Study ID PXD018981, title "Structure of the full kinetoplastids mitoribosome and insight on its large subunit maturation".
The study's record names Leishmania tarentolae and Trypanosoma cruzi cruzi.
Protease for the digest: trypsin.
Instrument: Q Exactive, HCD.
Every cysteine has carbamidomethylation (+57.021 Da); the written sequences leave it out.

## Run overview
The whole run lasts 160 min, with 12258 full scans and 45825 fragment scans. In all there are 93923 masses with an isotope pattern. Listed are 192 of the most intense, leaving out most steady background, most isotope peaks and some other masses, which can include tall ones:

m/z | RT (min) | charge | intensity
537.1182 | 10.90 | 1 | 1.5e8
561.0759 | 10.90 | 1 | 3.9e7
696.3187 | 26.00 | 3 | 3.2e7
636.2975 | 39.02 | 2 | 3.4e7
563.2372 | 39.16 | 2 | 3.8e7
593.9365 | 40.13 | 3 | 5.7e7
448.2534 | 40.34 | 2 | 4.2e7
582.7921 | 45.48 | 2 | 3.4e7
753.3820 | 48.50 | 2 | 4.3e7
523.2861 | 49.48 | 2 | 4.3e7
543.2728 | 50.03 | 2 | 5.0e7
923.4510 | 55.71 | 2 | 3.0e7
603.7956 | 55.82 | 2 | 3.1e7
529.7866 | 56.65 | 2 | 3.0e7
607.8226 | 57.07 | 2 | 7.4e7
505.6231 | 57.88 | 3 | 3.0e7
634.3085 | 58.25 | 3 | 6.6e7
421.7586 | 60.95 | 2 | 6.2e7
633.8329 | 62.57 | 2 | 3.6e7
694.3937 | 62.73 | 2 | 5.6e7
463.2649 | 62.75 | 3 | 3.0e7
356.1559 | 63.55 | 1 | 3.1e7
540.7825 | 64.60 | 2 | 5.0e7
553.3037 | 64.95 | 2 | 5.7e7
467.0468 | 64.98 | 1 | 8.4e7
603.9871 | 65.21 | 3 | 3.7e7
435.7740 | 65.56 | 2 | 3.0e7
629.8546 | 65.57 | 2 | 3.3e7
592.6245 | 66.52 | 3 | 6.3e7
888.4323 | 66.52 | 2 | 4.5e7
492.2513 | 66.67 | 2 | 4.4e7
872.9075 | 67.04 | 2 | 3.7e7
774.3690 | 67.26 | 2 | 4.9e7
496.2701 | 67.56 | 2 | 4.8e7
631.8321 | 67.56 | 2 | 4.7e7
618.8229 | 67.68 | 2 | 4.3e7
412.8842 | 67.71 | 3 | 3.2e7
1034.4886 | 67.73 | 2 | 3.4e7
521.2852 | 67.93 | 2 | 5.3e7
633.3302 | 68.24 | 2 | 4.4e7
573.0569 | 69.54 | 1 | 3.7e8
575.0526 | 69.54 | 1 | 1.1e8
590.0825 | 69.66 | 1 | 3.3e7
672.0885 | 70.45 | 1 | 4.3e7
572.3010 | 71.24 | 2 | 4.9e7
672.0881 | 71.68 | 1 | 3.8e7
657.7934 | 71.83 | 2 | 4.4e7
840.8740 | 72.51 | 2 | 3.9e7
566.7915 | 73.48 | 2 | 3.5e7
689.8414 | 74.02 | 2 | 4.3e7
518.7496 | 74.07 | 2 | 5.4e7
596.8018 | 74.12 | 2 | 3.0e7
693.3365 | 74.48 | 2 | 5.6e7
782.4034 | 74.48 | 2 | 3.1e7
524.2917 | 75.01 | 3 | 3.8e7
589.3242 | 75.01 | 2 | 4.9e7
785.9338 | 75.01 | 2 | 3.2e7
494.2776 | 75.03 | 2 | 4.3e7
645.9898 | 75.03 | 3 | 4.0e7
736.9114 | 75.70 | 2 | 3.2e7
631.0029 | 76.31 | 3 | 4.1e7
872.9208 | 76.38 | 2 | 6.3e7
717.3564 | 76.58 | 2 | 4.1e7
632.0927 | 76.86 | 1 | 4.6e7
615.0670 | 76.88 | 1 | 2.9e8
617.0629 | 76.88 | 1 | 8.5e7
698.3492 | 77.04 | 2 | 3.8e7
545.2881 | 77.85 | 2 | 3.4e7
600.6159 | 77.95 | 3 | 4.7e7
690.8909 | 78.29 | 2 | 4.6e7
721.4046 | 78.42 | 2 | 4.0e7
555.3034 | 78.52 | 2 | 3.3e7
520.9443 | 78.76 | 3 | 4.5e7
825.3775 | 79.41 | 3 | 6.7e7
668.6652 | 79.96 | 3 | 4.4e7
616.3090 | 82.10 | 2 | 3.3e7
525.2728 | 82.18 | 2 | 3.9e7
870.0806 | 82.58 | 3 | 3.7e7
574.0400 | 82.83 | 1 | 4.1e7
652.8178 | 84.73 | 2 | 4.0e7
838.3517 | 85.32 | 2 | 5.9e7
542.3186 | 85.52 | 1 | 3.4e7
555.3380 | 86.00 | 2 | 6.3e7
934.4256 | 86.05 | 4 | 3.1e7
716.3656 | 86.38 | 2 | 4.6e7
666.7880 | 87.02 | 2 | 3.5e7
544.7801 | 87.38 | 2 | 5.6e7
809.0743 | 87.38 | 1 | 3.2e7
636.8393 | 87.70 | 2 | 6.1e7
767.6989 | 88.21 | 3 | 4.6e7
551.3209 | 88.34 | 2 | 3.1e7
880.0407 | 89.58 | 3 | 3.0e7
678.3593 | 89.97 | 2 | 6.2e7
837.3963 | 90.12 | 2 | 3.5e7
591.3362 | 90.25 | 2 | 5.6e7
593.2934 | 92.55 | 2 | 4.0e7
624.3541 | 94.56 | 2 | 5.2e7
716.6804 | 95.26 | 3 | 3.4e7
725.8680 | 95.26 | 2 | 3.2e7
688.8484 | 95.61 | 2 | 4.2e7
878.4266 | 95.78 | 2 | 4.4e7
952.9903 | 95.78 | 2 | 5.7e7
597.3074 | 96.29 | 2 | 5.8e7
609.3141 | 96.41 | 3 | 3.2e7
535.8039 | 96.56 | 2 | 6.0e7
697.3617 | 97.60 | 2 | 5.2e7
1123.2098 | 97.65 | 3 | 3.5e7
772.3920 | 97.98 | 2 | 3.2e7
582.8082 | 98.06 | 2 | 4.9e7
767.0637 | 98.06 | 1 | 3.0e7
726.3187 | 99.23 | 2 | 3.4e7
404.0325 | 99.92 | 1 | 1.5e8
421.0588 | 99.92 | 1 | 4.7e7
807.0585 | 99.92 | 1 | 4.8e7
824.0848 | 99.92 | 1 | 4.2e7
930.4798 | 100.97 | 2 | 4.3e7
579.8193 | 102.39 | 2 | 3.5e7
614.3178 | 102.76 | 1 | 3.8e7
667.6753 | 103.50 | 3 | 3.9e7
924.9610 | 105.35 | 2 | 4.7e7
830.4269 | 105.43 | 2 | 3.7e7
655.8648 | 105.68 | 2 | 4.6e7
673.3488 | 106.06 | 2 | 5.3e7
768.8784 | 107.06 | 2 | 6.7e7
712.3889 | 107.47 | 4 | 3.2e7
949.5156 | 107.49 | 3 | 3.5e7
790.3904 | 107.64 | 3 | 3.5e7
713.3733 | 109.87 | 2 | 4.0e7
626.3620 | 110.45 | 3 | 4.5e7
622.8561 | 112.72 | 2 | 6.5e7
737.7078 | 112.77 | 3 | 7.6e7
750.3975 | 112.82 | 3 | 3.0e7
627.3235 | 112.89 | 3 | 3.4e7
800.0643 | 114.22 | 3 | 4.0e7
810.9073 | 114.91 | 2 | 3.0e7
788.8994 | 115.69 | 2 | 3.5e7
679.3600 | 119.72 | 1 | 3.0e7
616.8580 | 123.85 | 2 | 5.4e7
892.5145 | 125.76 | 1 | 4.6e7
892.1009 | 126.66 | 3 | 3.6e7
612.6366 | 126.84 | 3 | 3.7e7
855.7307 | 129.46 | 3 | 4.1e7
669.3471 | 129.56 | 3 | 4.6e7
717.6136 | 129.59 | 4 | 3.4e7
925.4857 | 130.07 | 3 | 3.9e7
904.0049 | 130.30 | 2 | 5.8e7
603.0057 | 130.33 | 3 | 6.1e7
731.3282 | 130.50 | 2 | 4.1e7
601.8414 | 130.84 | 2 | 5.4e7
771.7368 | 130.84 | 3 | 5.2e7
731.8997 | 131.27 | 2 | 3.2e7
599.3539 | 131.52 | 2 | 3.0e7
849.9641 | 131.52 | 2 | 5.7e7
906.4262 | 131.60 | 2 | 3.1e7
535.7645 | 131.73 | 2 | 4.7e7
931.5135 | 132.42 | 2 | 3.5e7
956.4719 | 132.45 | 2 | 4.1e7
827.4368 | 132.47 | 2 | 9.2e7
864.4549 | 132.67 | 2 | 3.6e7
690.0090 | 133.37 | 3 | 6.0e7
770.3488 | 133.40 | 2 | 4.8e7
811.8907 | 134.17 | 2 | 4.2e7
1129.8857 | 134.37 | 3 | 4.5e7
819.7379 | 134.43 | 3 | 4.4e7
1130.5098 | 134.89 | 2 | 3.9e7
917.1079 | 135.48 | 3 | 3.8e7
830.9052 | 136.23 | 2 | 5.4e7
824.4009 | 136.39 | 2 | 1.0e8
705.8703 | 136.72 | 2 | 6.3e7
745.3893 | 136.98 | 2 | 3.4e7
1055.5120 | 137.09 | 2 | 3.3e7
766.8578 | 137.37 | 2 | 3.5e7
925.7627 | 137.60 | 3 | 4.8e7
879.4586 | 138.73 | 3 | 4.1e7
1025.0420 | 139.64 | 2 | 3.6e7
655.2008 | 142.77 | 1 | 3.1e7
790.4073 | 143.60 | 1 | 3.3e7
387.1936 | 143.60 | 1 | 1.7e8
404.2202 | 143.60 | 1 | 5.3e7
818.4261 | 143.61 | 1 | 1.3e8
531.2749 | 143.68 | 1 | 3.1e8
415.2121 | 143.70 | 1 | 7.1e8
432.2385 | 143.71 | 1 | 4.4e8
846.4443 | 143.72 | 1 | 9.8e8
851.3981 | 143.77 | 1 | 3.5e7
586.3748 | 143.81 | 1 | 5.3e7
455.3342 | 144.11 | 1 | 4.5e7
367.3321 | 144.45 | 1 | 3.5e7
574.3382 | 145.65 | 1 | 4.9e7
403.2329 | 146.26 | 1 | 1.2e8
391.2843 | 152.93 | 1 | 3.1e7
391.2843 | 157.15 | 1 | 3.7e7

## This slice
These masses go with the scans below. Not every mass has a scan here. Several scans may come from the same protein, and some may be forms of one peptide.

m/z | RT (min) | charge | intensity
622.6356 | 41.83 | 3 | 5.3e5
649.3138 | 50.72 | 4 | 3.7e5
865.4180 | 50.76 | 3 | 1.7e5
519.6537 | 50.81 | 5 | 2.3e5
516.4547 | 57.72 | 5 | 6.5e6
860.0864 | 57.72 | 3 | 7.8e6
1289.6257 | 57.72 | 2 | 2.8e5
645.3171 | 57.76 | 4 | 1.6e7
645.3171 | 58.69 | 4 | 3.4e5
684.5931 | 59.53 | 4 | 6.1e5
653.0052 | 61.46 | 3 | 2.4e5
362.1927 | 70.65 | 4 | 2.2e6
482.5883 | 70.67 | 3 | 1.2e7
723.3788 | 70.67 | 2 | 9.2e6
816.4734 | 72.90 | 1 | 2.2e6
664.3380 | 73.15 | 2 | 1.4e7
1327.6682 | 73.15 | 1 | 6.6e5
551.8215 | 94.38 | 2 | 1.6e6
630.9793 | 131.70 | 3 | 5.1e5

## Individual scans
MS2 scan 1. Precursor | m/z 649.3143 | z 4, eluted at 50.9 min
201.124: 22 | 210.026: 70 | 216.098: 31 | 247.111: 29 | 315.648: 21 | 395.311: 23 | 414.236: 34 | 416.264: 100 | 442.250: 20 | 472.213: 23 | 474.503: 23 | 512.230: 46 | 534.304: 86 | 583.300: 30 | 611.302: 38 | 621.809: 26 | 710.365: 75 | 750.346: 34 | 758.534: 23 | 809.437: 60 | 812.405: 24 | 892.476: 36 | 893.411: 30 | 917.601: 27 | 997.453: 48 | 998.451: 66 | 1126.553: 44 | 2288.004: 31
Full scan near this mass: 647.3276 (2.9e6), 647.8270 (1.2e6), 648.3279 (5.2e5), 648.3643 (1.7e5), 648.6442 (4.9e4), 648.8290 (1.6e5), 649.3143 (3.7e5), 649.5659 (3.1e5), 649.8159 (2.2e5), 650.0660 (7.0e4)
Fragment assignments: {"y3": 416.264, "y13++": 750.346, "y16++": 893.411, "b2": 247.111, "b4": 512.230, "b5": 611.302, "b6": 710.365, "b7": 809.437, "b8-H2O": 892.476, "a5": 583.300, "int VT": 201.124, "int TN": 216.098, "int VVTN": 414.236, "int DRAE": 472.213}
Peptide: VM(ox)QHVVVTNADGSHTDRAEDLQR
Est. probability: 90%
Also possible: none close
Protein: Kinteoplast poly(A) polymerase complex 1 subunit (LtaPh_3228700, A0A640KPE5)

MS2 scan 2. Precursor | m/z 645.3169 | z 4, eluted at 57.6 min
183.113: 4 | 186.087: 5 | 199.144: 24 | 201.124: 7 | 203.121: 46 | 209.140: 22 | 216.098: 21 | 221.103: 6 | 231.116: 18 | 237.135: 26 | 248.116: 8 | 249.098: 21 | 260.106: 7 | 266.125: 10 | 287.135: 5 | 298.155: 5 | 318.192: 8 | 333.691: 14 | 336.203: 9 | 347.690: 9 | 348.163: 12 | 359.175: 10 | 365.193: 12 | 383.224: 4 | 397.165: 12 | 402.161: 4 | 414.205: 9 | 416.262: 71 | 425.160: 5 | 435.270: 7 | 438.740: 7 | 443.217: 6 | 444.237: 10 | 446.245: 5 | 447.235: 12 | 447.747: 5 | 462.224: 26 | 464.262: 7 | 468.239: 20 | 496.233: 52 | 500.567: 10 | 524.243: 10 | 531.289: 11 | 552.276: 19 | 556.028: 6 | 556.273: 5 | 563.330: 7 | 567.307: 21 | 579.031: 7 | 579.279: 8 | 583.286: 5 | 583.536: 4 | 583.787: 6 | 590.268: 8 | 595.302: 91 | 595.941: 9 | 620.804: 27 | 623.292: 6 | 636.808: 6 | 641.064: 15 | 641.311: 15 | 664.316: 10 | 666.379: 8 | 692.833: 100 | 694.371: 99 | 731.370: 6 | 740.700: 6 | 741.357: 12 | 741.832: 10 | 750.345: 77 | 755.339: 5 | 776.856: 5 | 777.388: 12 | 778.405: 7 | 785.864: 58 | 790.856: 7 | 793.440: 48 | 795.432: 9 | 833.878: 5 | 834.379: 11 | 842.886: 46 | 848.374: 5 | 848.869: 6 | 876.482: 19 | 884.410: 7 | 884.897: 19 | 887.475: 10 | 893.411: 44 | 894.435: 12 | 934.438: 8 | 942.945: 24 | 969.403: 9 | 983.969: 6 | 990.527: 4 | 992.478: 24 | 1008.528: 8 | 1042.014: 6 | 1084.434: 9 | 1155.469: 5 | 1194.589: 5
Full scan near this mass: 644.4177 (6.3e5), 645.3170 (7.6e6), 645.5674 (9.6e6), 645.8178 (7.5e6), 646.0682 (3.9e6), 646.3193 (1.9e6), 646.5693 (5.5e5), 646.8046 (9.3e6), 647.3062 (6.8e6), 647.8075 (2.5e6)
Compared with scan 1, the neutral mass is about 15.99 Da lighter. Shared peaks include scan 1's y3, y13++ and y16++. Moved by the same mass: that scan's b2 to 231.116, b4 to 496.233, b5 to 595.302, b6 to 694.371, b7 to 793.440.
Fragment assignments: {"y3": 416.262, "y4": 531.289, "y6": 731.370, "y7": 887.475, "y7++": 444.237, "y9++": 552.276, "y10++": 620.804, "y10+++": 414.205, "y11++": 664.316, "y11+++": 443.217, "y12++": 692.833, "y12+++": 462.224, "y13++": 750.345, "y13+++": 500.567, "y14++": 785.864, "y14+++": 524.243, "y15++": 842.886, "y16++": 893.411, "y16+++": 595.941, "y17++": 942.945, "y18++": 992.478, "y19++": 1042.014, "y20+++": 740.700, "b2": 231.116, "b3": 359.175, "b4": 496.233, "b5": 595.302, "b5++": 298.155, "b6": 694.371, "b6++": 347.690, "b7": 793.440, "b8++": 447.747, "b9": 1008.528, "b11": 1194.589, "y13-NH3++": 741.832, "y14-H2O++": 776.856, "y15-H2O++": 833.878, "y15-NH3++": 834.379, "y16-H2O++": 884.410, "y16-NH3++": 884.897, "y17-NH3++": 934.438, "y18-NH3++": 983.969, "b8-H2O": 876.482, "b8-H2O++": 438.740, "b9-H2O": 990.527, "a2": 203.121, "a4": 468.239, "a5": 567.307, "a6": 666.379, "parent-NH3++++": 641.064, "int VT-H2O": 183.113, "int NA": 186.087, "int VV": 199.144, "int VT": 201.124, "int HV-CO": 209.140, "int TN": 216.098, "int HV": 237.135, "int MQ": 260.106, "int QH": 266.125, "int TNA": 287.135, "int HVV": 336.203, "int QHV": 365.193, "int MQH": 397.165, "int TNAD": 402.161, "int HVVV": 435.270, "int QHVV": 464.262, "parent-NH3++++ isotope": 641.311}
Peptide: VMQHVVVTNADGSHTDRAEDLQR
Est. probability: 99%
Also possible: none close
Protein: Kinteoplast poly(A) polymerase complex 1 subunit (LtaPh_3228700, A0A640KPE5)

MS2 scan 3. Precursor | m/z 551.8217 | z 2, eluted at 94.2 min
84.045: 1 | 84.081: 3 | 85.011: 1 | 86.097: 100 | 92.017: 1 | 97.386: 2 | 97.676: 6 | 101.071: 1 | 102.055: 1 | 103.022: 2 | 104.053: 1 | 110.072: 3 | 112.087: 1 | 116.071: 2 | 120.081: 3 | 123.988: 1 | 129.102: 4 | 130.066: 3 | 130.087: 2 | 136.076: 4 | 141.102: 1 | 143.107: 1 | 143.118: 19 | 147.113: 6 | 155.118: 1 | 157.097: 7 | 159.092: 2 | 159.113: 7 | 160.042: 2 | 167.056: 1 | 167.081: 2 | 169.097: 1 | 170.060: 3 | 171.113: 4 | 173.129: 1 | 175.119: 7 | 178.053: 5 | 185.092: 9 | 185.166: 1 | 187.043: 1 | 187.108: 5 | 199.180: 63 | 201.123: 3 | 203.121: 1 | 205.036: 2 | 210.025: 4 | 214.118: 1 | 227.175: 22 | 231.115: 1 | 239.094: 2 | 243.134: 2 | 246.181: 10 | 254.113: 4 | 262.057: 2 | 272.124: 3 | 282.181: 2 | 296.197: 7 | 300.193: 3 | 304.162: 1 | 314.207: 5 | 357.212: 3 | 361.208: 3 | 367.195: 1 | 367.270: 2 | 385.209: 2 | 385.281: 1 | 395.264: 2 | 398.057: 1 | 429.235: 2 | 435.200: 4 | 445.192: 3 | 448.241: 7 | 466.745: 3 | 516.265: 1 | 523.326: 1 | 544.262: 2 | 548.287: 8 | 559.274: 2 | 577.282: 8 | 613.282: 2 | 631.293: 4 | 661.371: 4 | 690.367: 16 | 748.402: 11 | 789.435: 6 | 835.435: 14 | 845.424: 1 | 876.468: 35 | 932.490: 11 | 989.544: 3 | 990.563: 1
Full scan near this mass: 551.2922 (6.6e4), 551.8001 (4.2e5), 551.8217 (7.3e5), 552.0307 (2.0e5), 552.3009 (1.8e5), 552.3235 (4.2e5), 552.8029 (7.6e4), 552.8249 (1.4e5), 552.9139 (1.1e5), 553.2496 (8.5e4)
Fragment assignments: {"y1": 147.113, "y2": 246.181, "y3": 361.208, "y4": 448.241, "y5": 577.282, "y6": 690.367, "y7": 789.435, "y8": 876.468, "y9": 989.544, "b2": 227.175, "b3": 314.207, "y1-H2O": 129.102, "y1-NH3": 130.087, "y5-H2O": 559.274, "b3-H2O": 296.197, "b4-H2O": 395.264, "a2": 199.180, "int SV-CO": 159.113, "int SV-H2O": 169.097, "int LS-CO": 173.129, "int SV": 187.108, "int LS": 201.123, "int LE": 243.134, "int LSV-H2O": 282.181, "int LSV": 300.193, "int SVLE": 429.235, "int LESD": 445.192, "immonium E-H2O": 84.045, "immonium K-NH3": 84.081, "immonium L/I": 86.097, "immonium E": 102.055}
Peptide: LLSVLESDVK
Est. probability: 99%
Also possible: none close
Protein: Kinteoplast poly(A) polymerase complex 1 subunit (LtaPh_3228700, A0A640KPE5)
Likely also present: GIPSSIIMER (2+), giving b2 171.113, y1 175.119, y2 304.162, y3 435.200, y4 548.287, y5 661.371, y6 748.402, y7 835.435, y8 932.490

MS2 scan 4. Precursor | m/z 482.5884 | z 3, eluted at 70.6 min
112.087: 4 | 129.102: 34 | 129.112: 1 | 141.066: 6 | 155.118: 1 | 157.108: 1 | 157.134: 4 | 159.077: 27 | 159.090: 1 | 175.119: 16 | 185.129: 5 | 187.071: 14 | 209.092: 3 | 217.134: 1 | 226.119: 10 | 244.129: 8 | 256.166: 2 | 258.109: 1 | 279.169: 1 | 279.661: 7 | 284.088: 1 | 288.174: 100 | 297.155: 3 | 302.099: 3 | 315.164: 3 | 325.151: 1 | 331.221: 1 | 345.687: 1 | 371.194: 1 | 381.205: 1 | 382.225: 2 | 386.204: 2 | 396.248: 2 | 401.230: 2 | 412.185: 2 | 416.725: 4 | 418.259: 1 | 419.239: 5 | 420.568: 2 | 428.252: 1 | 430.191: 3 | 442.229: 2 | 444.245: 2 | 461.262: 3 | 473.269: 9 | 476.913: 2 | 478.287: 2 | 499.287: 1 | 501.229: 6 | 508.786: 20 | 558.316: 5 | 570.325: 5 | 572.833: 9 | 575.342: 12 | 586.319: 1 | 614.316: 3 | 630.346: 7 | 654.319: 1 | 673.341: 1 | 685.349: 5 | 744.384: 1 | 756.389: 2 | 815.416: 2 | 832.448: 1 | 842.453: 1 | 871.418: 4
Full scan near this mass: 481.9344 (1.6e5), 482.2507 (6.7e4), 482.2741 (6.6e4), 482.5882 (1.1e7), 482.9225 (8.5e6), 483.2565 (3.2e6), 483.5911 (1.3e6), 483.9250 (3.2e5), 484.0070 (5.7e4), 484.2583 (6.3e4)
Fragment assignments: {"y1": 175.119, "y2": 331.221, "y3": 478.287, "y4": 575.342, "y4++": 288.174, "y5++": 345.687, "y6++": 381.205, "y7": 832.448, "y7++": 416.725, "y8++": 473.269, "y9++": 508.786, "y10++": 572.833, "y10+++": 382.225, "y11++": 630.346, "y11+++": 420.568, "y12+++": 444.245, "b2": 187.071, "b3": 302.099, "b4": 430.191, "b5": 501.229, "b6": 614.316, "b7": 685.349, "b8": 756.389, "b9": 871.418, "y1-H2O": 157.108, "y3-NH3": 461.262, "y4-NH3": 558.316, "y4-NH3++": 279.661, "y5-NH3": 673.341, "y6-NH3": 744.384, "y7-NH3": 815.416, "b3-H2O": 284.088, "b4-H2O": 412.185, "a2": 159.077, "a6": 586.319, "parent-NH3+++": 476.913, "int AL-CO": 157.134, "int AL": 185.129, "int DK": 244.129, "int ALA": 256.166, "int AAD": 258.109, "int ADK": 315.164, "int LAAD": 371.194, "int ADKA": 386.204, "int PFR": 401.230, "int DKAL": 428.252, "immonium R-NH3": 112.087, "immonium R": 129.112}
Peptide: DADKALAADPFRR
Est. probability: 99%
Also possible: none close
Protein: Kinteoplast poly(A) polymerase complex 1 subunit (LtaPh_3228700, A0A640KPE5)

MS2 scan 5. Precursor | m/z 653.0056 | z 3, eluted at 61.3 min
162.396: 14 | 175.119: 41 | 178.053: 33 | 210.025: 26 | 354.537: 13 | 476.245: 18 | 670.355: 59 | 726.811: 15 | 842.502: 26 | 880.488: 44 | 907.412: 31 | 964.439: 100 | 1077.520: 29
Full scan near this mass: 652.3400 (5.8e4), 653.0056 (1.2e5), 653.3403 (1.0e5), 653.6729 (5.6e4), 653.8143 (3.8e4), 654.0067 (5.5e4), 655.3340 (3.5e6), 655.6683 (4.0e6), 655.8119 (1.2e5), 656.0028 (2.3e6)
Fragment assignments: {"y1": 175.119, "y4": 476.245, "y9": 907.412, "y10": 964.439, "y11": 1077.520, "b8": 670.355, "b10": 880.488}
Peptide: SSGKPAAAPIIGGGSTESVDR
Est. probability: 90%
Also possible: none close
Protein: Kinteoplast poly(A) polymerase complex 1 subunit (LtaPh_3228700, A0A640KPE5)

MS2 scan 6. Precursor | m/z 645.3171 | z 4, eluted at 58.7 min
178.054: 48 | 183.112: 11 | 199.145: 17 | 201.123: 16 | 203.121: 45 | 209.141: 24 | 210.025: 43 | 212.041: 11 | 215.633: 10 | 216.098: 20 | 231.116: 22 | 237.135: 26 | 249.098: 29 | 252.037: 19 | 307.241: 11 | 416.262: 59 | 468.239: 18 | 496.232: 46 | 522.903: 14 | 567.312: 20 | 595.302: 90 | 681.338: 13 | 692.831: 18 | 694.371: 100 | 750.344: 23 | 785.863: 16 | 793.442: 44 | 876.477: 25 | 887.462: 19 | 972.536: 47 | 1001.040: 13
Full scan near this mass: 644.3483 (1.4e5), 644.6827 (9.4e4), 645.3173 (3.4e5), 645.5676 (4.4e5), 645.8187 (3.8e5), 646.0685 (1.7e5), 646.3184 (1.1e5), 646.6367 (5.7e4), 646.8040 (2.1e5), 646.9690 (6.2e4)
The same precursor as scan 2. Shared peaks include scan 2's b5, b6, b7, y3, y7, y12++, y13++ and y14++.
Fragment assignments: {"y3": 416.262, "y7": 887.462, "y12++": 692.831, "y13++": 750.344, "y14++": 785.863, "b2": 231.116, "b4": 496.232, "b5": 595.302, "b6": 694.371, "b7": 793.442, "b8-H2O": 876.477, "a2": 203.121, "a4": 468.239, "int VT-H2O": 183.112, "int VV": 199.145, "int VT": 201.123, "int HV-CO": 209.141, "int TN": 216.098, "int HV": 237.135}
Peptide: VMQHVVVTNADGSHTDRAEDLQR
Est. probability: 90%
Also possible: none close
Protein: Kinteoplast poly(A) polymerase complex 1 subunit (LtaPh_3228700, A0A640KPE5)

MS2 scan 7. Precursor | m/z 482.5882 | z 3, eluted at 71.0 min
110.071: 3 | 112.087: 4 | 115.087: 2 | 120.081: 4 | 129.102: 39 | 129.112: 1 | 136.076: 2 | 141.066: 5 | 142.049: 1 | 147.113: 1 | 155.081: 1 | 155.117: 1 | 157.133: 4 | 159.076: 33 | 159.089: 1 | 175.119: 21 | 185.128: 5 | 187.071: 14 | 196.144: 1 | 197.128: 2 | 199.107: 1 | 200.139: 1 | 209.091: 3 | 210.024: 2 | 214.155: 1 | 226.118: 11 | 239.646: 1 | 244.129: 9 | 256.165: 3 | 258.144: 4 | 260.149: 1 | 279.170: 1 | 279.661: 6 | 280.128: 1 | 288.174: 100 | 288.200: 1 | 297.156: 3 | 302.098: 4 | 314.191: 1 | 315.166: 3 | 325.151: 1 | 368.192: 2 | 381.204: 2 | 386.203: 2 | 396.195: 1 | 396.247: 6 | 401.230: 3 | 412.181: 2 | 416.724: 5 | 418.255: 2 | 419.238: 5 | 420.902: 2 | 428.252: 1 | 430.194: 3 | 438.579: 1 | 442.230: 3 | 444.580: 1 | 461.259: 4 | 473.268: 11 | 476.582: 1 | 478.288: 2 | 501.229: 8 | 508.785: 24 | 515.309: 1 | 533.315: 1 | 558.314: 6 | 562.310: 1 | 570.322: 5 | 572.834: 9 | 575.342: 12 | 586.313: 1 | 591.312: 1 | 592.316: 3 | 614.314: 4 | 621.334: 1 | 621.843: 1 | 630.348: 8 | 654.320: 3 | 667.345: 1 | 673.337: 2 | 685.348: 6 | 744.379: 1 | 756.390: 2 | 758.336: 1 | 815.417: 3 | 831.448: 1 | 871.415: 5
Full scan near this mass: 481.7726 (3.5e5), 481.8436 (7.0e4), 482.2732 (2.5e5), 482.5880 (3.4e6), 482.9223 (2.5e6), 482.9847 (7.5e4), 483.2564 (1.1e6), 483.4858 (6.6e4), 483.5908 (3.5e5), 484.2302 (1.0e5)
The same precursor as scan 4 and at about the same time. Shared peaks include that scan's y4, y4++, y6++, y7++, y8++, y9++, y10++ and y11++.
Fragment assignments: {"y1": 175.119, "y3": 478.288, "y3++": 239.646, "y4": 575.342, "y4++": 288.174, "y6++": 381.204, "y7++": 416.724, "y8++": 473.268, "y9++": 508.785, "y10++": 572.834, "y11++": 630.348, "b2": 187.071, "b3": 302.098, "b4": 430.194, "b5": 501.229, "b6": 614.314, "b7": 685.348, "b8": 756.390, "b9": 871.415, "y2-NH3": 314.191, "y3-NH3": 461.259, "y4-NH3": 558.314, "y4-NH3++": 279.661, "y5-NH3": 673.337, "y6-NH3": 744.379, "y7-NH3": 815.417, "y11-H2O++": 621.334, "b4-H2O": 412.181, "b7-H2O": 667.345, "a2": 159.076, "parent-H2O+++": 476.582, "int AL-CO": 157.133, "int AL": 185.128, "int KA": 200.139, "int DK": 244.129, "int ALA": 256.165, "int ADK": 315.166, "int ADKA": 386.203, "int PFR": 401.230, "int DKAL": 428.252, "immonium R-NH3": 112.087, "immonium F": 120.081, "immonium R": 129.112}
Peptide: DADKALAADPFRR
Est. probability: 99%
Also possible: none close
Protein: Kinteoplast poly(A) polymerase complex 1 subunit (LtaPh_3228700, A0A640KPE5)

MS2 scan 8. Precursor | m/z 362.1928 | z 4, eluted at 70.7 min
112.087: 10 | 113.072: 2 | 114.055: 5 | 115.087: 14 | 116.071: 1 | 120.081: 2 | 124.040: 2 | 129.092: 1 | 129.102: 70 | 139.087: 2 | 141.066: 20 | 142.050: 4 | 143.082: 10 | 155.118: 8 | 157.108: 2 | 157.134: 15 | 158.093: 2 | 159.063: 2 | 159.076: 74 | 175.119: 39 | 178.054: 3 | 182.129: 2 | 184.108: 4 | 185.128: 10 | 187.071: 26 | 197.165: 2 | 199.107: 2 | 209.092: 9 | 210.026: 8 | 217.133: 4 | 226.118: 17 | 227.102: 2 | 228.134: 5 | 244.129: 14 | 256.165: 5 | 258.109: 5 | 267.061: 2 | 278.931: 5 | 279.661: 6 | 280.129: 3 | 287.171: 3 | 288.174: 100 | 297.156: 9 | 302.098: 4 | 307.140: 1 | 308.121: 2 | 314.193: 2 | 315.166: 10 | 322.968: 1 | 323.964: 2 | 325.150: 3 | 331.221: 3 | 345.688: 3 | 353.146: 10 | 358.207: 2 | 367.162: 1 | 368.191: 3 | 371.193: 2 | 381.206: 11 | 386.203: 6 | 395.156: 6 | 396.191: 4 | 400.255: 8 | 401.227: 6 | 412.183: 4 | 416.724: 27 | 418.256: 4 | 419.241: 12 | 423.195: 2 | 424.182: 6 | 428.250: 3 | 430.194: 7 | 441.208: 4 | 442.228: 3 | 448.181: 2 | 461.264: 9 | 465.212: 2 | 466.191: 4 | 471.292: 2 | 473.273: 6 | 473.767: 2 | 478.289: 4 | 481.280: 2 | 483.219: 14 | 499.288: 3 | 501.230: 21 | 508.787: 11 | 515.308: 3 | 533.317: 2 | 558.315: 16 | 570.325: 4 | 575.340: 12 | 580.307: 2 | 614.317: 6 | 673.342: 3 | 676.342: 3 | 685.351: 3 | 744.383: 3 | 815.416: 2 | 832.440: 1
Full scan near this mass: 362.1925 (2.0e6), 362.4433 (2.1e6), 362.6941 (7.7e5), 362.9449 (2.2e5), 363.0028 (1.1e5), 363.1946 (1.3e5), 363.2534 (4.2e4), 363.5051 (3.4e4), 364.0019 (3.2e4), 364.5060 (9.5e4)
The same neutral mass as scan 7, in a different charge state and at about the same time. Recurring here: scan 7's b7, y1, y3, y4, y4++, y6++, y7++ and y9++.
Fragment assignments: {"y1": 175.119, "y2": 331.221, "y3": 478.289, "y4": 575.340, "y4++": 288.174, "y5++": 345.688, "y6++": 381.206, "y7": 832.440, "y7++": 416.724, "y9++": 508.787, "b2": 187.071, "b3": 302.098, "b4": 430.194, "b5": 501.230, "b6": 614.317, "b7": 685.351, "y1-H2O": 157.108, "y1-NH3": 158.093, "y2-NH3": 314.193, "y3-NH3": 461.264, "y4-NH3": 558.315, "y4-NH3++": 279.661, "y5-NH3": 673.342, "y6-NH3": 744.383, "y7-NH3": 815.416, "b4-H2O": 412.183, "b5-H2O": 483.219, "a2": 159.076, "int AA-CO": 115.087, "int AA": 143.082, "int AL-CO": 157.134, "int AL": 185.128, "int DK": 244.129, "int ALA": 256.165, "int AAD": 258.109, "int ADK": 315.166, "int LAAD": 371.193, "int ADKA": 386.203, "int PFR": 401.227, "int DKAL": 428.250, "immonium R-NH3": 112.087, "immonium F": 120.081}
Peptide: DADKALAADPFRR
Est. probability: 99%
Also possible: none close
Protein: Kinteoplast poly(A) polymerase complex 1 subunit (LtaPh_3228700, A0A640KPE5)

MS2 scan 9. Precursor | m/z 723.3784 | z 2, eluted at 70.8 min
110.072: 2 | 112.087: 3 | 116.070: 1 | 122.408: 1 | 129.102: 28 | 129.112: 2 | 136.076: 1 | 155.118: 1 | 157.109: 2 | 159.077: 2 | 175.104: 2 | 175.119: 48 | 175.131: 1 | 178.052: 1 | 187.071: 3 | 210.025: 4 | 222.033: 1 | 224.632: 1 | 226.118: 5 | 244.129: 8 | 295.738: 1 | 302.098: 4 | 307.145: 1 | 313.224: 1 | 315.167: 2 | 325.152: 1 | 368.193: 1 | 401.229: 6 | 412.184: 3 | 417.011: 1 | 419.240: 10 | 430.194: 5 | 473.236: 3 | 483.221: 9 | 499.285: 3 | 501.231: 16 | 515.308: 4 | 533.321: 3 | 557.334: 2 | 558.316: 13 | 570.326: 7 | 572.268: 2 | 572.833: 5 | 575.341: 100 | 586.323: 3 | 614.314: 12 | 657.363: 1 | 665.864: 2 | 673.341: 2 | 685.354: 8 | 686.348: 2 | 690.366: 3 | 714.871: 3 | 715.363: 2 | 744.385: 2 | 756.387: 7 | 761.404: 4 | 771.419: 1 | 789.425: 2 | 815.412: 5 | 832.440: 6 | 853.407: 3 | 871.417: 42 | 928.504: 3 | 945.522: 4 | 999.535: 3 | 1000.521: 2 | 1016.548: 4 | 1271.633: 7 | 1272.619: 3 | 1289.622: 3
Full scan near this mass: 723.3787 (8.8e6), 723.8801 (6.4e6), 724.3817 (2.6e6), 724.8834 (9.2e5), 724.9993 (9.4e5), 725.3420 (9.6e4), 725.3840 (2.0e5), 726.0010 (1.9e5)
The same neutral mass as scan 8, at another charge and at about the same time. Recurring here: that scan's b3, b4, b5, b6, b7, y1, y4 and y7.
Fragment assignments: {"y1": 175.119, "y4": 575.341, "y5": 690.366, "y6": 761.404, "y7": 832.440, "y8": 945.522, "y10++": 572.833, "y12++": 665.864, "b2": 187.071, "b3": 302.098, "b4": 430.194, "b5": 501.231, "b6": 614.314, "b7": 685.354, "b8": 756.387, "b9": 871.417, "b12": 1271.633, "y1-H2O": 157.109, "y4-H2O": 557.334, "y4-NH3": 558.316, "y5-NH3": 673.341, "y6-NH3": 744.385, "y7-NH3": 815.412, "y8-NH3": 928.504, "y9-NH3": 999.535, "b4-H2O": 412.184, "b5-H2O": 483.221, "b9-H2O": 853.407, "a2": 159.077, "a5": 473.236, "a6": 586.323, "parent-NH3++": 714.871, "int DK": 244.129, "int KAL": 313.224, "int ADK": 315.167, "int PFR": 401.229, "immonium R-NH3": 112.087, "immonium R": 129.112}
Peptide: DADKALAADPFRR
Est. probability: 99%
Also possible: none close
Protein: Kinteoplast poly(A) polymerase complex 1 subunit (LtaPh_3228700, A0A640KPE5)

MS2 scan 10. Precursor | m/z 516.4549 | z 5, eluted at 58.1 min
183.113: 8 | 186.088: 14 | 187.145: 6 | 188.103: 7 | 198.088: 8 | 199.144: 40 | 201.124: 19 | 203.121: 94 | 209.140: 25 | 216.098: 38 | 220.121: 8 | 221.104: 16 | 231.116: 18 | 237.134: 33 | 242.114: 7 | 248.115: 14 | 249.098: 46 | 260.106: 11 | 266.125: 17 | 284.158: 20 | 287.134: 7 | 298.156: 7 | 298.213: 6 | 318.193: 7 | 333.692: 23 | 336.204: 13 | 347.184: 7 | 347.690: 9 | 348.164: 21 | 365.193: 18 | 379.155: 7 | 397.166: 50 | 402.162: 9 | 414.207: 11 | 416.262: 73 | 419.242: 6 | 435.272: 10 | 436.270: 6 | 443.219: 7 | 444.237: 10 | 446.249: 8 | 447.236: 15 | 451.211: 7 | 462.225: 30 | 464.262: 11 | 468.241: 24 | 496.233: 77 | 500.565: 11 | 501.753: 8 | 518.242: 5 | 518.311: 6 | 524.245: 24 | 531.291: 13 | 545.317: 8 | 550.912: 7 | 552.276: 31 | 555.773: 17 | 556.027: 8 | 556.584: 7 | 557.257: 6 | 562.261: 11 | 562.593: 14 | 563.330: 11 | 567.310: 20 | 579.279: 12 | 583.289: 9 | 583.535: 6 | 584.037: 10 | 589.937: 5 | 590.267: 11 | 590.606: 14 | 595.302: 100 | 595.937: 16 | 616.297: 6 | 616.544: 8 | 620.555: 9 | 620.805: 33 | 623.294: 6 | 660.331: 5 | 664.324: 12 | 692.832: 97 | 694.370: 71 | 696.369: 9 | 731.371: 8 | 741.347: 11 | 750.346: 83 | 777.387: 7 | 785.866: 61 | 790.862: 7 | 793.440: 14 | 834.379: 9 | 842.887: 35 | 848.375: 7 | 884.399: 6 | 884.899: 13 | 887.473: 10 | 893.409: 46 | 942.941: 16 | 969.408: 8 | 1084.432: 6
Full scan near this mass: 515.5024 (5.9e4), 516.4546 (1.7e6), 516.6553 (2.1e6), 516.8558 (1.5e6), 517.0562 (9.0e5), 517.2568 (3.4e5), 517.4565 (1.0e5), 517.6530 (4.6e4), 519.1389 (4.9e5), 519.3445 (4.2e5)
The same neutral mass as scan 2, in a different charge state and at about the same time. The peaks in common include that scan's y13++, y13+++, y14++, y14+++, y15++, y16++, y16+++ and y17++.
Fragment assignments: {"y3": 416.262, "y4": 531.291, "y5": 660.331, "y6": 731.371, "y7": 887.473, "y7++": 444.237, "y8++": 501.753, "y9++": 552.276, "y10++": 620.805, "y10+++": 414.207, "y11++": 664.324, "y11+++": 443.219, "y12++": 692.832, "y12+++": 462.225, "y13++": 750.346, "y13+++": 500.565, "y14++": 785.866, "y14+++": 524.245, "y15++": 842.887, "y15+++": 562.261, "y16++": 893.409, "y16+++": 595.937, "y17++": 942.941, "b2": 231.116, "b4": 496.233, "b5": 595.302, "b5++": 298.156, "b6": 694.370, "b6++": 347.690, "b7": 793.440, "y13-H2O++": 741.347, "y15-NH3++": 834.379, "y16-H2O++": 884.399, "y16-NH3++": 884.899, "a2": 203.121, "a4": 468.241, "a5": 567.310, "int VT-H2O": 183.113, "int NA": 186.088, "int TN-CO": 188.103, "int TN-H2O": 198.088, "int VV": 199.144, "int VT": 201.124, "int HV-CO": 209.140, "int TN": 216.098, "int HV": 237.134, "int MQ": 260.106, "int QH": 266.125, "int TNA": 287.134, "int VVV": 298.213, "int HVV": 336.204, "int QHV": 365.193, "int MQH": 397.166, "int TNAD": 402.162, "int HVVV": 435.272, "int QHVV": 464.262, "y15+++ isotope": 562.593}
Peptide: VMQHVVVTNADGSHTDRAEDLQR
Est. probability: 99%
Also possible: none close
Protein: Kinteoplast poly(A) polymerase complex 1 subunit (LtaPh_3228700, A0A640KPE5)

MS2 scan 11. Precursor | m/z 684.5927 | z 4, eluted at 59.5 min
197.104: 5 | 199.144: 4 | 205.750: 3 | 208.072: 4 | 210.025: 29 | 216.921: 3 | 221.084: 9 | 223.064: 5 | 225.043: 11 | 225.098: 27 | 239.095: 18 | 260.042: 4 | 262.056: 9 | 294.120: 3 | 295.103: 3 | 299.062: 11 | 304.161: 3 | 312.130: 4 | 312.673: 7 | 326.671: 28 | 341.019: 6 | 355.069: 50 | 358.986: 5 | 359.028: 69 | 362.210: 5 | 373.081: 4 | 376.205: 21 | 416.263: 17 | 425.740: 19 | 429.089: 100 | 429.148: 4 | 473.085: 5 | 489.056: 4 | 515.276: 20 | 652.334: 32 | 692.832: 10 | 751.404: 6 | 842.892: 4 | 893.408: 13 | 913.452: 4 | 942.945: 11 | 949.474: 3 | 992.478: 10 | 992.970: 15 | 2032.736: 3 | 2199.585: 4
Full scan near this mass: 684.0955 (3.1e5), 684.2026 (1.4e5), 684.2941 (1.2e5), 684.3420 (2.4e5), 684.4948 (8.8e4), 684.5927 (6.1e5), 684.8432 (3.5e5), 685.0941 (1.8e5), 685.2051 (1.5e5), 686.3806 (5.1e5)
Fragment assignments: {"y3": 416.263, "y12++": 692.832, "y15++": 842.892, "y16++": 893.408, "y17++": 942.945, "y18++": 992.478, "b4": 515.276, "b5": 652.334, "b5++": 326.671, "b6": 751.404, "b6++": 376.205, "b7++": 425.740}
Peptide: RVMQHVVVTNADGSHTDRAEDLQR picked at isotope +1
Est. probability: 90%
Also possible: none close
Protein: Kinteoplast poly(A) polymerase complex 1 subunit (LtaPh_3228700, A0A640KPE5)

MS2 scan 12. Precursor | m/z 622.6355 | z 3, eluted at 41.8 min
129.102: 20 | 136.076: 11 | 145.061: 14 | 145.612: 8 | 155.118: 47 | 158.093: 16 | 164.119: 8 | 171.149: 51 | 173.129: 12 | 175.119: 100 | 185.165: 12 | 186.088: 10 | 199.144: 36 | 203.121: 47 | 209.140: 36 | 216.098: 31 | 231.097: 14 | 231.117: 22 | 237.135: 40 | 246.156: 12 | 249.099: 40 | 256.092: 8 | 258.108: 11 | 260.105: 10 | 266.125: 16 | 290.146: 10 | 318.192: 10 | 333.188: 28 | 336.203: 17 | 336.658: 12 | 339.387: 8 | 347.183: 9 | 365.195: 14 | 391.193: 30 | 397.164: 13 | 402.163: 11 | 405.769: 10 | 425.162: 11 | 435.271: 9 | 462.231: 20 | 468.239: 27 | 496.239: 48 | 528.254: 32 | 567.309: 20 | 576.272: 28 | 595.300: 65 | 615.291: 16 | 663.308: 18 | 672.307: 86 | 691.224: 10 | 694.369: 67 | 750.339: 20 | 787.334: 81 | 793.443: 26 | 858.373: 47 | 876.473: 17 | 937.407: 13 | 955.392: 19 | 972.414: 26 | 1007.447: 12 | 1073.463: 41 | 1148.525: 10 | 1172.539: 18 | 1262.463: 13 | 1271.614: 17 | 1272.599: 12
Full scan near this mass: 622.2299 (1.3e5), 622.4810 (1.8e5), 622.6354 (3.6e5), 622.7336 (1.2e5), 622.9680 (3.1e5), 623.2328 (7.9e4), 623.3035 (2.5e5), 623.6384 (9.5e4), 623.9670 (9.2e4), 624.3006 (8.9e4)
Against scan 10, this peptide measures about 712.35 Da lighter. Shared peaks include scan 10's b2, b4, b5, b6 and b7. Shifted by that mass, divided by the ion's charge: scan 10's y7 to 175.119 (y1 here), y12++ to 336.658 (y6++ here).
Fragment assignments: {"y1": 175.119, "y2": 290.146, "y3": 391.193, "y4": 528.254, "y5": 615.291, "y6": 672.307, "y6++": 336.658, "y7": 787.334, "y8": 858.373, "y9": 972.414, "y10": 1073.463, "y11": 1172.539, "y12": 1271.614, "b2": 231.117, "b4": 496.239, "b5": 595.300, "b6": 694.369, "b7": 793.443, "y1-NH3": 158.093, "y9-NH3": 955.392, "b8-H2O": 876.473, "a2": 203.121, "a4": 468.239, "a5": 567.309, "int GS": 145.061, "int VV-CO": 171.149, "int NA": 186.088, "int VV": 199.144, "int HV-CO": 209.140, "int TN": 216.098, "int HV": 237.135, "int MQ": 260.105, "int QH": 266.125, "int HVV": 336.203, "int QHV": 365.195, "int MQH": 397.164, "int TNAD": 402.163, "int HVVV": 435.271}
Peptide: VMQHVVVTNADGSHTDR
Est. probability: 99%
Also possible: none close
Protein: Kinteoplast poly(A) polymerase complex 1 subunit (LtaPh_3228700, A0A640KPE5)

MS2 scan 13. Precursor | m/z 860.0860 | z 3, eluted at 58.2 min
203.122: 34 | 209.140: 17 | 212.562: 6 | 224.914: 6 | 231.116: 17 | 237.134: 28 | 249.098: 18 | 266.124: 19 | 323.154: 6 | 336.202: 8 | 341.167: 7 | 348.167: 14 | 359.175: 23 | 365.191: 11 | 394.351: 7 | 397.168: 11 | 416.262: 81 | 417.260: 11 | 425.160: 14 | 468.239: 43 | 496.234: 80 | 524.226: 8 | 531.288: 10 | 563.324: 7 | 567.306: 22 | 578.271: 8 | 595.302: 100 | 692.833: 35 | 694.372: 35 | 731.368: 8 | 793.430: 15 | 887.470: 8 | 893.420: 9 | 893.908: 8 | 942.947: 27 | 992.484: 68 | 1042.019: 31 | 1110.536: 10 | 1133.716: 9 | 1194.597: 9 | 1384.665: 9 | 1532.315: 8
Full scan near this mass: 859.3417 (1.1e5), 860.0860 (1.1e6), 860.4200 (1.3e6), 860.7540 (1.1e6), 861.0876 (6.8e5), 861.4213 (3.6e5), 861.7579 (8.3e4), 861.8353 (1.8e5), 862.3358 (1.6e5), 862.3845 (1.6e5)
Same neutral mass as scan 10, at another charge and at about the same time. Shared peaks include scan 10's b5, b6, y3, y4, y6, y7, y12++ and y17++.
Fragment assignments: {"y3": 416.262, "y4": 531.288, "y6": 731.368, "y7": 887.470, "y12": 1384.665, "y12++": 692.833, "y17++": 942.947, "y18++": 992.484, "y19++": 1042.019, "y20++": 1110.536, "b2": 231.116, "b3": 359.175, "b4": 496.234, "b5": 595.302, "b6": 694.372, "b11": 1194.597, "b3-H2O": 341.167, "b5-NH3": 578.271, "a2": 203.122, "a4": 468.239, "a5": 567.306, "int HV-CO": 209.140, "int HV": 237.134, "int QH": 266.124, "int HVV": 336.202, "int QHV": 365.191, "int MQH": 397.168}
Peptide: VMQHVVVTNADGSHTDRAEDLQR
Est. probability: 99%
Also possible: none close
Protein: Kinteoplast poly(A) polymerase complex 1 subunit (LtaPh_3228700, A0A640KPE5)

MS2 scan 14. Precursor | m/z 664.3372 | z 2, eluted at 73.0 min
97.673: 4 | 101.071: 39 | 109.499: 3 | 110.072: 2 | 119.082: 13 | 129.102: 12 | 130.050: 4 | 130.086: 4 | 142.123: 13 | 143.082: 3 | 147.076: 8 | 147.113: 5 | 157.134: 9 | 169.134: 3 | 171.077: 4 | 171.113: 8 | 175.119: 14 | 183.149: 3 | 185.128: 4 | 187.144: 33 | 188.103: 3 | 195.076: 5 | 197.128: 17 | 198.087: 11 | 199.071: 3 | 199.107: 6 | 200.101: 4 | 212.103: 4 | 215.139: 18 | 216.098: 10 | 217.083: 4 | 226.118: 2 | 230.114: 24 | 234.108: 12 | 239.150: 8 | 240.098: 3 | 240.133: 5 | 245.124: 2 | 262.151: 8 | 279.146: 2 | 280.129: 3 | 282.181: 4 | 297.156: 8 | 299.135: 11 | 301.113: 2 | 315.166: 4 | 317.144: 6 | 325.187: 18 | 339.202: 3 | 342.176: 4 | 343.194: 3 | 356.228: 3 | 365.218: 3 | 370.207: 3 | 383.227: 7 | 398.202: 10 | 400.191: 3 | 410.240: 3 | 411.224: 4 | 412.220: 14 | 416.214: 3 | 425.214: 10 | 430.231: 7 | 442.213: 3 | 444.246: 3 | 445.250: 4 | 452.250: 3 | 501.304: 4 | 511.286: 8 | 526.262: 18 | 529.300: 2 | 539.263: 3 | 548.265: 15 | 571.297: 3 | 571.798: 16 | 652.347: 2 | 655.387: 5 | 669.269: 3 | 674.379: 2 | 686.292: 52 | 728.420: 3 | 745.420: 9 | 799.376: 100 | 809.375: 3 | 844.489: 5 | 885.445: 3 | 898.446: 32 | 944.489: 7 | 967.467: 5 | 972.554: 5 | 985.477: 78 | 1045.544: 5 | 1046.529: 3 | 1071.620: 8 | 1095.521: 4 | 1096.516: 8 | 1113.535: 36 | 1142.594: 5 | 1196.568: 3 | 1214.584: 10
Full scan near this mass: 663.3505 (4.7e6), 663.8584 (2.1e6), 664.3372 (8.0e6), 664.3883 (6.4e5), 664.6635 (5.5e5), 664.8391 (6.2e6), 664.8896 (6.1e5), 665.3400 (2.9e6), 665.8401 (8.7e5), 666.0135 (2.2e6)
Fragment assignments: {"y1": 175.119, "y2": 262.151, "y3": 425.214, "y4": 526.262, "y5": 686.292, "y6": 799.376, "y6++": 400.191, "y7": 898.446, "y8": 985.477, "y9": 1113.535, "y10": 1214.584, "b2": 215.139, "b3": 343.194, "b4": 430.231, "b5": 529.300, "y2-NH3": 245.124, "y5-NH3": 669.269, "y8-H2O": 967.467, "y9-H2O": 1095.521, "y9-NH3": 1096.516, "y9-H2O++": 548.265, "y10-H2O": 1196.568, "b2-H2O": 197.128, "b3-H2O": 325.187, "b4-H2O": 412.220, "b5-H2O": 511.286, "b8-H2O": 885.445, "a2": 187.144, "a5": 501.304, "int QS-CO": 188.103, "int QS-H2O": 198.087, "int TQ-H2O": 212.103, "int QS": 216.098, "int TQ": 230.114, "int QSV-H2O": 297.156, "int TQS-H2O": 299.135, "int QSV": 315.166, "int TQS": 317.144, "int TQSV": 416.214, "immonium Q": 101.071}
Peptide: ITQSVICTYSR
Est. probability: 99%
Also possible: none close
Protein: Kinteoplast poly(A) polymerase complex 1 subunit (LtaPh_3228700, A0A640KPE5)

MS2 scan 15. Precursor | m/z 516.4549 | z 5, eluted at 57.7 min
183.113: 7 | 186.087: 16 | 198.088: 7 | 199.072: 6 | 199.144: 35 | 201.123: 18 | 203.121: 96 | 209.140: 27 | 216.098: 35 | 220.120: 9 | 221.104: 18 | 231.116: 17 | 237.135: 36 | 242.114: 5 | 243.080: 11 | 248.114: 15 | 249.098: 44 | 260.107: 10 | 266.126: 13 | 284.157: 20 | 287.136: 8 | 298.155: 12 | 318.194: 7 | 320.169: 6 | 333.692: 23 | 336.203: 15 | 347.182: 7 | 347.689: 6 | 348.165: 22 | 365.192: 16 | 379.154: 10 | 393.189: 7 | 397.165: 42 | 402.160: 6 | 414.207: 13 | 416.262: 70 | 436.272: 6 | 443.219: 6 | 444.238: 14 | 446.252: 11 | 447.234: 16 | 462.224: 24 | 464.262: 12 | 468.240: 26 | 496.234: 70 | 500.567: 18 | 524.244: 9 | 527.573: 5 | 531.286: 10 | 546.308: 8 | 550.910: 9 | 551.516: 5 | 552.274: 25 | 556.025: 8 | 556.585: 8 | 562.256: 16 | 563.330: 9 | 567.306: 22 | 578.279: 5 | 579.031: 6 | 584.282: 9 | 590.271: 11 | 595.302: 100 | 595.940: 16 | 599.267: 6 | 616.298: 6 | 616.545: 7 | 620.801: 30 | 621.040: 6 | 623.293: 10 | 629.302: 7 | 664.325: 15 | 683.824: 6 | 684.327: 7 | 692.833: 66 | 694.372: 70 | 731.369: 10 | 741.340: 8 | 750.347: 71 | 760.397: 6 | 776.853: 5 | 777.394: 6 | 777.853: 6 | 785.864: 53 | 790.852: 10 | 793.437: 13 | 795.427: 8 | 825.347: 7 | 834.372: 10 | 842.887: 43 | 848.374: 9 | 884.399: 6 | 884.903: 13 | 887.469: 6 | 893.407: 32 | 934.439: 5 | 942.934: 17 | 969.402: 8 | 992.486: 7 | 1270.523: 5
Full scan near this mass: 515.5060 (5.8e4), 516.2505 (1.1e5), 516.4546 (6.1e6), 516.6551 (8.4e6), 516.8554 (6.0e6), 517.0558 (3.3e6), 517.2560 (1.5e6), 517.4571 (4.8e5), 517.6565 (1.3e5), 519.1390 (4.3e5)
Same precursor as scan 10 and at about the same time. Recurring here: scan 10's y13+++, y14++, y14+++, y15++, y15+++, y16++, y16+++ and y17++.
Fragment assignments: {"y3": 416.262, "y4": 531.286, "y6": 731.369, "y7": 887.469, "y7++": 444.238, "y9++": 552.274, "y10++": 620.801, "y10+++": 414.207, "y11++": 664.325, "y11+++": 443.219, "y12++": 692.833, "y12+++": 462.224, "y13++": 750.347, "y13+++": 500.567, "y14++": 785.864, "y14+++": 524.244, "y15++": 842.887, "y15+++": 562.256, "y16++": 893.407, "y16+++": 595.940, "y17++": 942.934, "y18++": 992.486, "b2": 231.116, "b4": 496.234, "b5": 595.302, "b5++": 298.155, "b6": 694.372, "b6++": 347.689, "b7": 793.437, "y12-H2O++": 683.824, "y12-NH3++": 684.327, "y13-H2O++": 741.340, "y14-H2O++": 776.853, "y15-NH3++": 834.372, "y16-H2O++": 884.399, "y16-NH3++": 884.903, "y17-NH3++": 934.439, "b5-NH3": 578.279, "a2": 203.121, "a4": 468.240, "a5": 567.306, "int VT-H2O": 183.113, "int NA": 186.087, "int TN-H2O": 198.088, "int VV": 199.144, "int VT": 201.123, "int HV-CO": 209.140, "int TN": 216.098, "int HV": 237.135, "int MQ": 260.107, "int QH": 266.126, "int TNA": 287.136, "int HVV": 336.203, "int QHV": 365.192, "int MQH": 397.165, "int TNAD": 402.160, "int QHVV": 464.262}
Peptide: VMQHVVVTNADGSHTDRAEDLQR
Est. probability: 99%
Also possible: none close
Protein: Kinteoplast poly(A) polymerase complex 1 subunit (LtaPh_3228700, A0A640KPE5)

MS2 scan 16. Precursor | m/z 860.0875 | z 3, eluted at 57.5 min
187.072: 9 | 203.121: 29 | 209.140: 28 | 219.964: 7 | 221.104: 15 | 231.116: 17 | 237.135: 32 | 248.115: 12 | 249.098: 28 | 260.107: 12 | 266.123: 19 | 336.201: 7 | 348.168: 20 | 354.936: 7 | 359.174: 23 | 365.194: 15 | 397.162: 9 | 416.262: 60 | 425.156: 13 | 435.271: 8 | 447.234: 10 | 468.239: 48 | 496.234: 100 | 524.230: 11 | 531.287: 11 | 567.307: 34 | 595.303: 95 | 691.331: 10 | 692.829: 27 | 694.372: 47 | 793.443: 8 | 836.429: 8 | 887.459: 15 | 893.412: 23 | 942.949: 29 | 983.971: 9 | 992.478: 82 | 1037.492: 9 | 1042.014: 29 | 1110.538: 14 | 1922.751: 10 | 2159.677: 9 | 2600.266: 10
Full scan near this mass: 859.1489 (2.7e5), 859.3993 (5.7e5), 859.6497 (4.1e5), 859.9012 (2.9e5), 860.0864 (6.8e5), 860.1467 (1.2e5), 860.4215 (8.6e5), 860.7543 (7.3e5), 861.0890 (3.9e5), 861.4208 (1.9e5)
The same neutral mass as scan 6, at another charge. Shared peaks include scan 6's b2, b4, b5, b6, b7, y3, y7 and y12++.
Fragment assignments: {"y3": 416.262, "y4": 531.287, "y7": 887.459, "y12++": 692.829, "y16++": 893.412, "y17++": 942.949, "y18++": 992.478, "y19++": 1042.014, "y20++": 1110.538, "b2": 231.116, "b3": 359.174, "b4": 496.234, "b5": 595.303, "b6": 694.372, "b7": 793.443, "y18-NH3++": 983.971, "a2": 203.121, "a4": 468.239, "a5": 567.307, "int AD": 187.072, "int HV-CO": 209.140, "int HV": 237.135, "int MQ": 260.107, "int QH": 266.123, "int HVV": 336.201, "int QHV": 365.194, "int MQH": 397.162, "int HVVV": 435.271}
Peptide: VMQHVVVTNADGSHTDRAEDLQR
Est. probability: 90%
Also possible: none close
Protein: Kinteoplast poly(A) polymerase complex 1 subunit (LtaPh_3228700, A0A640KPE5)

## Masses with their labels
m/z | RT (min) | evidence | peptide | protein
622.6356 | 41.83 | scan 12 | VMQHVVVTNADGSHTDR | Kinteoplast poly(A) polymerase complex 1 subunit (A0A640KPE5)
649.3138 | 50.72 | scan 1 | VM(ox)QHVVVTNADGSHTDRAEDLQR | Kinteoplast poly(A) polymerase complex 1 subunit (A0A640KPE5)
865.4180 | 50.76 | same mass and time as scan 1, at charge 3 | VM(ox)QHVVVTNADGSHTDRAEDLQR | Kinteoplast poly(A) polymerase complex 1 subunit (A0A640KPE5)
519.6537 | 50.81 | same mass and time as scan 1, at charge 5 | VM(ox)QHVVVTNADGSHTDRAEDLQR | Kinteoplast poly(A) polymerase complex 1 subunit (A0A640KPE5)
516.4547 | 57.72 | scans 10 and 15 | VMQHVVVTNADGSHTDRAEDLQR | Kinteoplast poly(A) polymerase complex 1 subunit (A0A640KPE5)
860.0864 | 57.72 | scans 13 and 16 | VMQHVVVTNADGSHTDRAEDLQR | Kinteoplast poly(A) polymerase complex 1 subunit (A0A640KPE5)
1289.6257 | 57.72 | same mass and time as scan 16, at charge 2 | VMQHVVVTNADGSHTDRAEDLQR | Kinteoplast poly(A) polymerase complex 1 subunit (A0A640KPE5)
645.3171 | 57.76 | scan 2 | VMQHVVVTNADGSHTDRAEDLQR | Kinteoplast poly(A) polymerase complex 1 subunit (A0A640KPE5)
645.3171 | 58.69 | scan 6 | VMQHVVVTNADGSHTDRAEDLQR | Kinteoplast poly(A) polymerase complex 1 subunit (A0A640KPE5)
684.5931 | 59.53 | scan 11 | RVMQHVVVTNADGSHTDRAEDLQR picked at isotope +1 | Kinteoplast poly(A) polymerase complex 1 subunit (A0A640KPE5)
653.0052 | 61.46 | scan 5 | SSGKPAAAPIIGGGSTESVDR | Kinteoplast poly(A) polymerase complex 1 subunit (A0A640KPE5)
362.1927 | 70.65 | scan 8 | DADKALAADPFRR | Kinteoplast poly(A) polymerase complex 1 subunit (A0A640KPE5)
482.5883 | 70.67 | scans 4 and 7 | DADKALAADPFRR | Kinteoplast poly(A) polymerase complex 1 subunit (A0A640KPE5)
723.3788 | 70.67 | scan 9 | DADKALAADPFRR | Kinteoplast poly(A) polymerase complex 1 subunit (A0A640KPE5)
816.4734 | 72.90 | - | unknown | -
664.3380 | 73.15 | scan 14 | ITQSVICTYSR | Kinteoplast poly(A) polymerase complex 1 subunit (A0A640KPE5)
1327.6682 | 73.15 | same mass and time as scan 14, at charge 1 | ITQSVICTYSR | Kinteoplast poly(A) polymerase complex 1 subunit (A0A640KPE5)
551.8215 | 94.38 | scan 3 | LLSVLESDVK | Kinteoplast poly(A) polymerase complex 1 subunit (A0A640KPE5)
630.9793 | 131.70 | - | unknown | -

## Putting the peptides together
- Scans 1, 2, 3, 4, 5, 6, 7, 8, 9, 10, 11, 12, 13, 14, 15 and 16: 7 peptides of Kinteoplast poly(A) polymerase complex 1 subunit (LtaPh_3228700, A0A640KPE5). These scans cover residues 582-602, 641-651, 668-691, 704-713 and 753-765 of its 838 residues.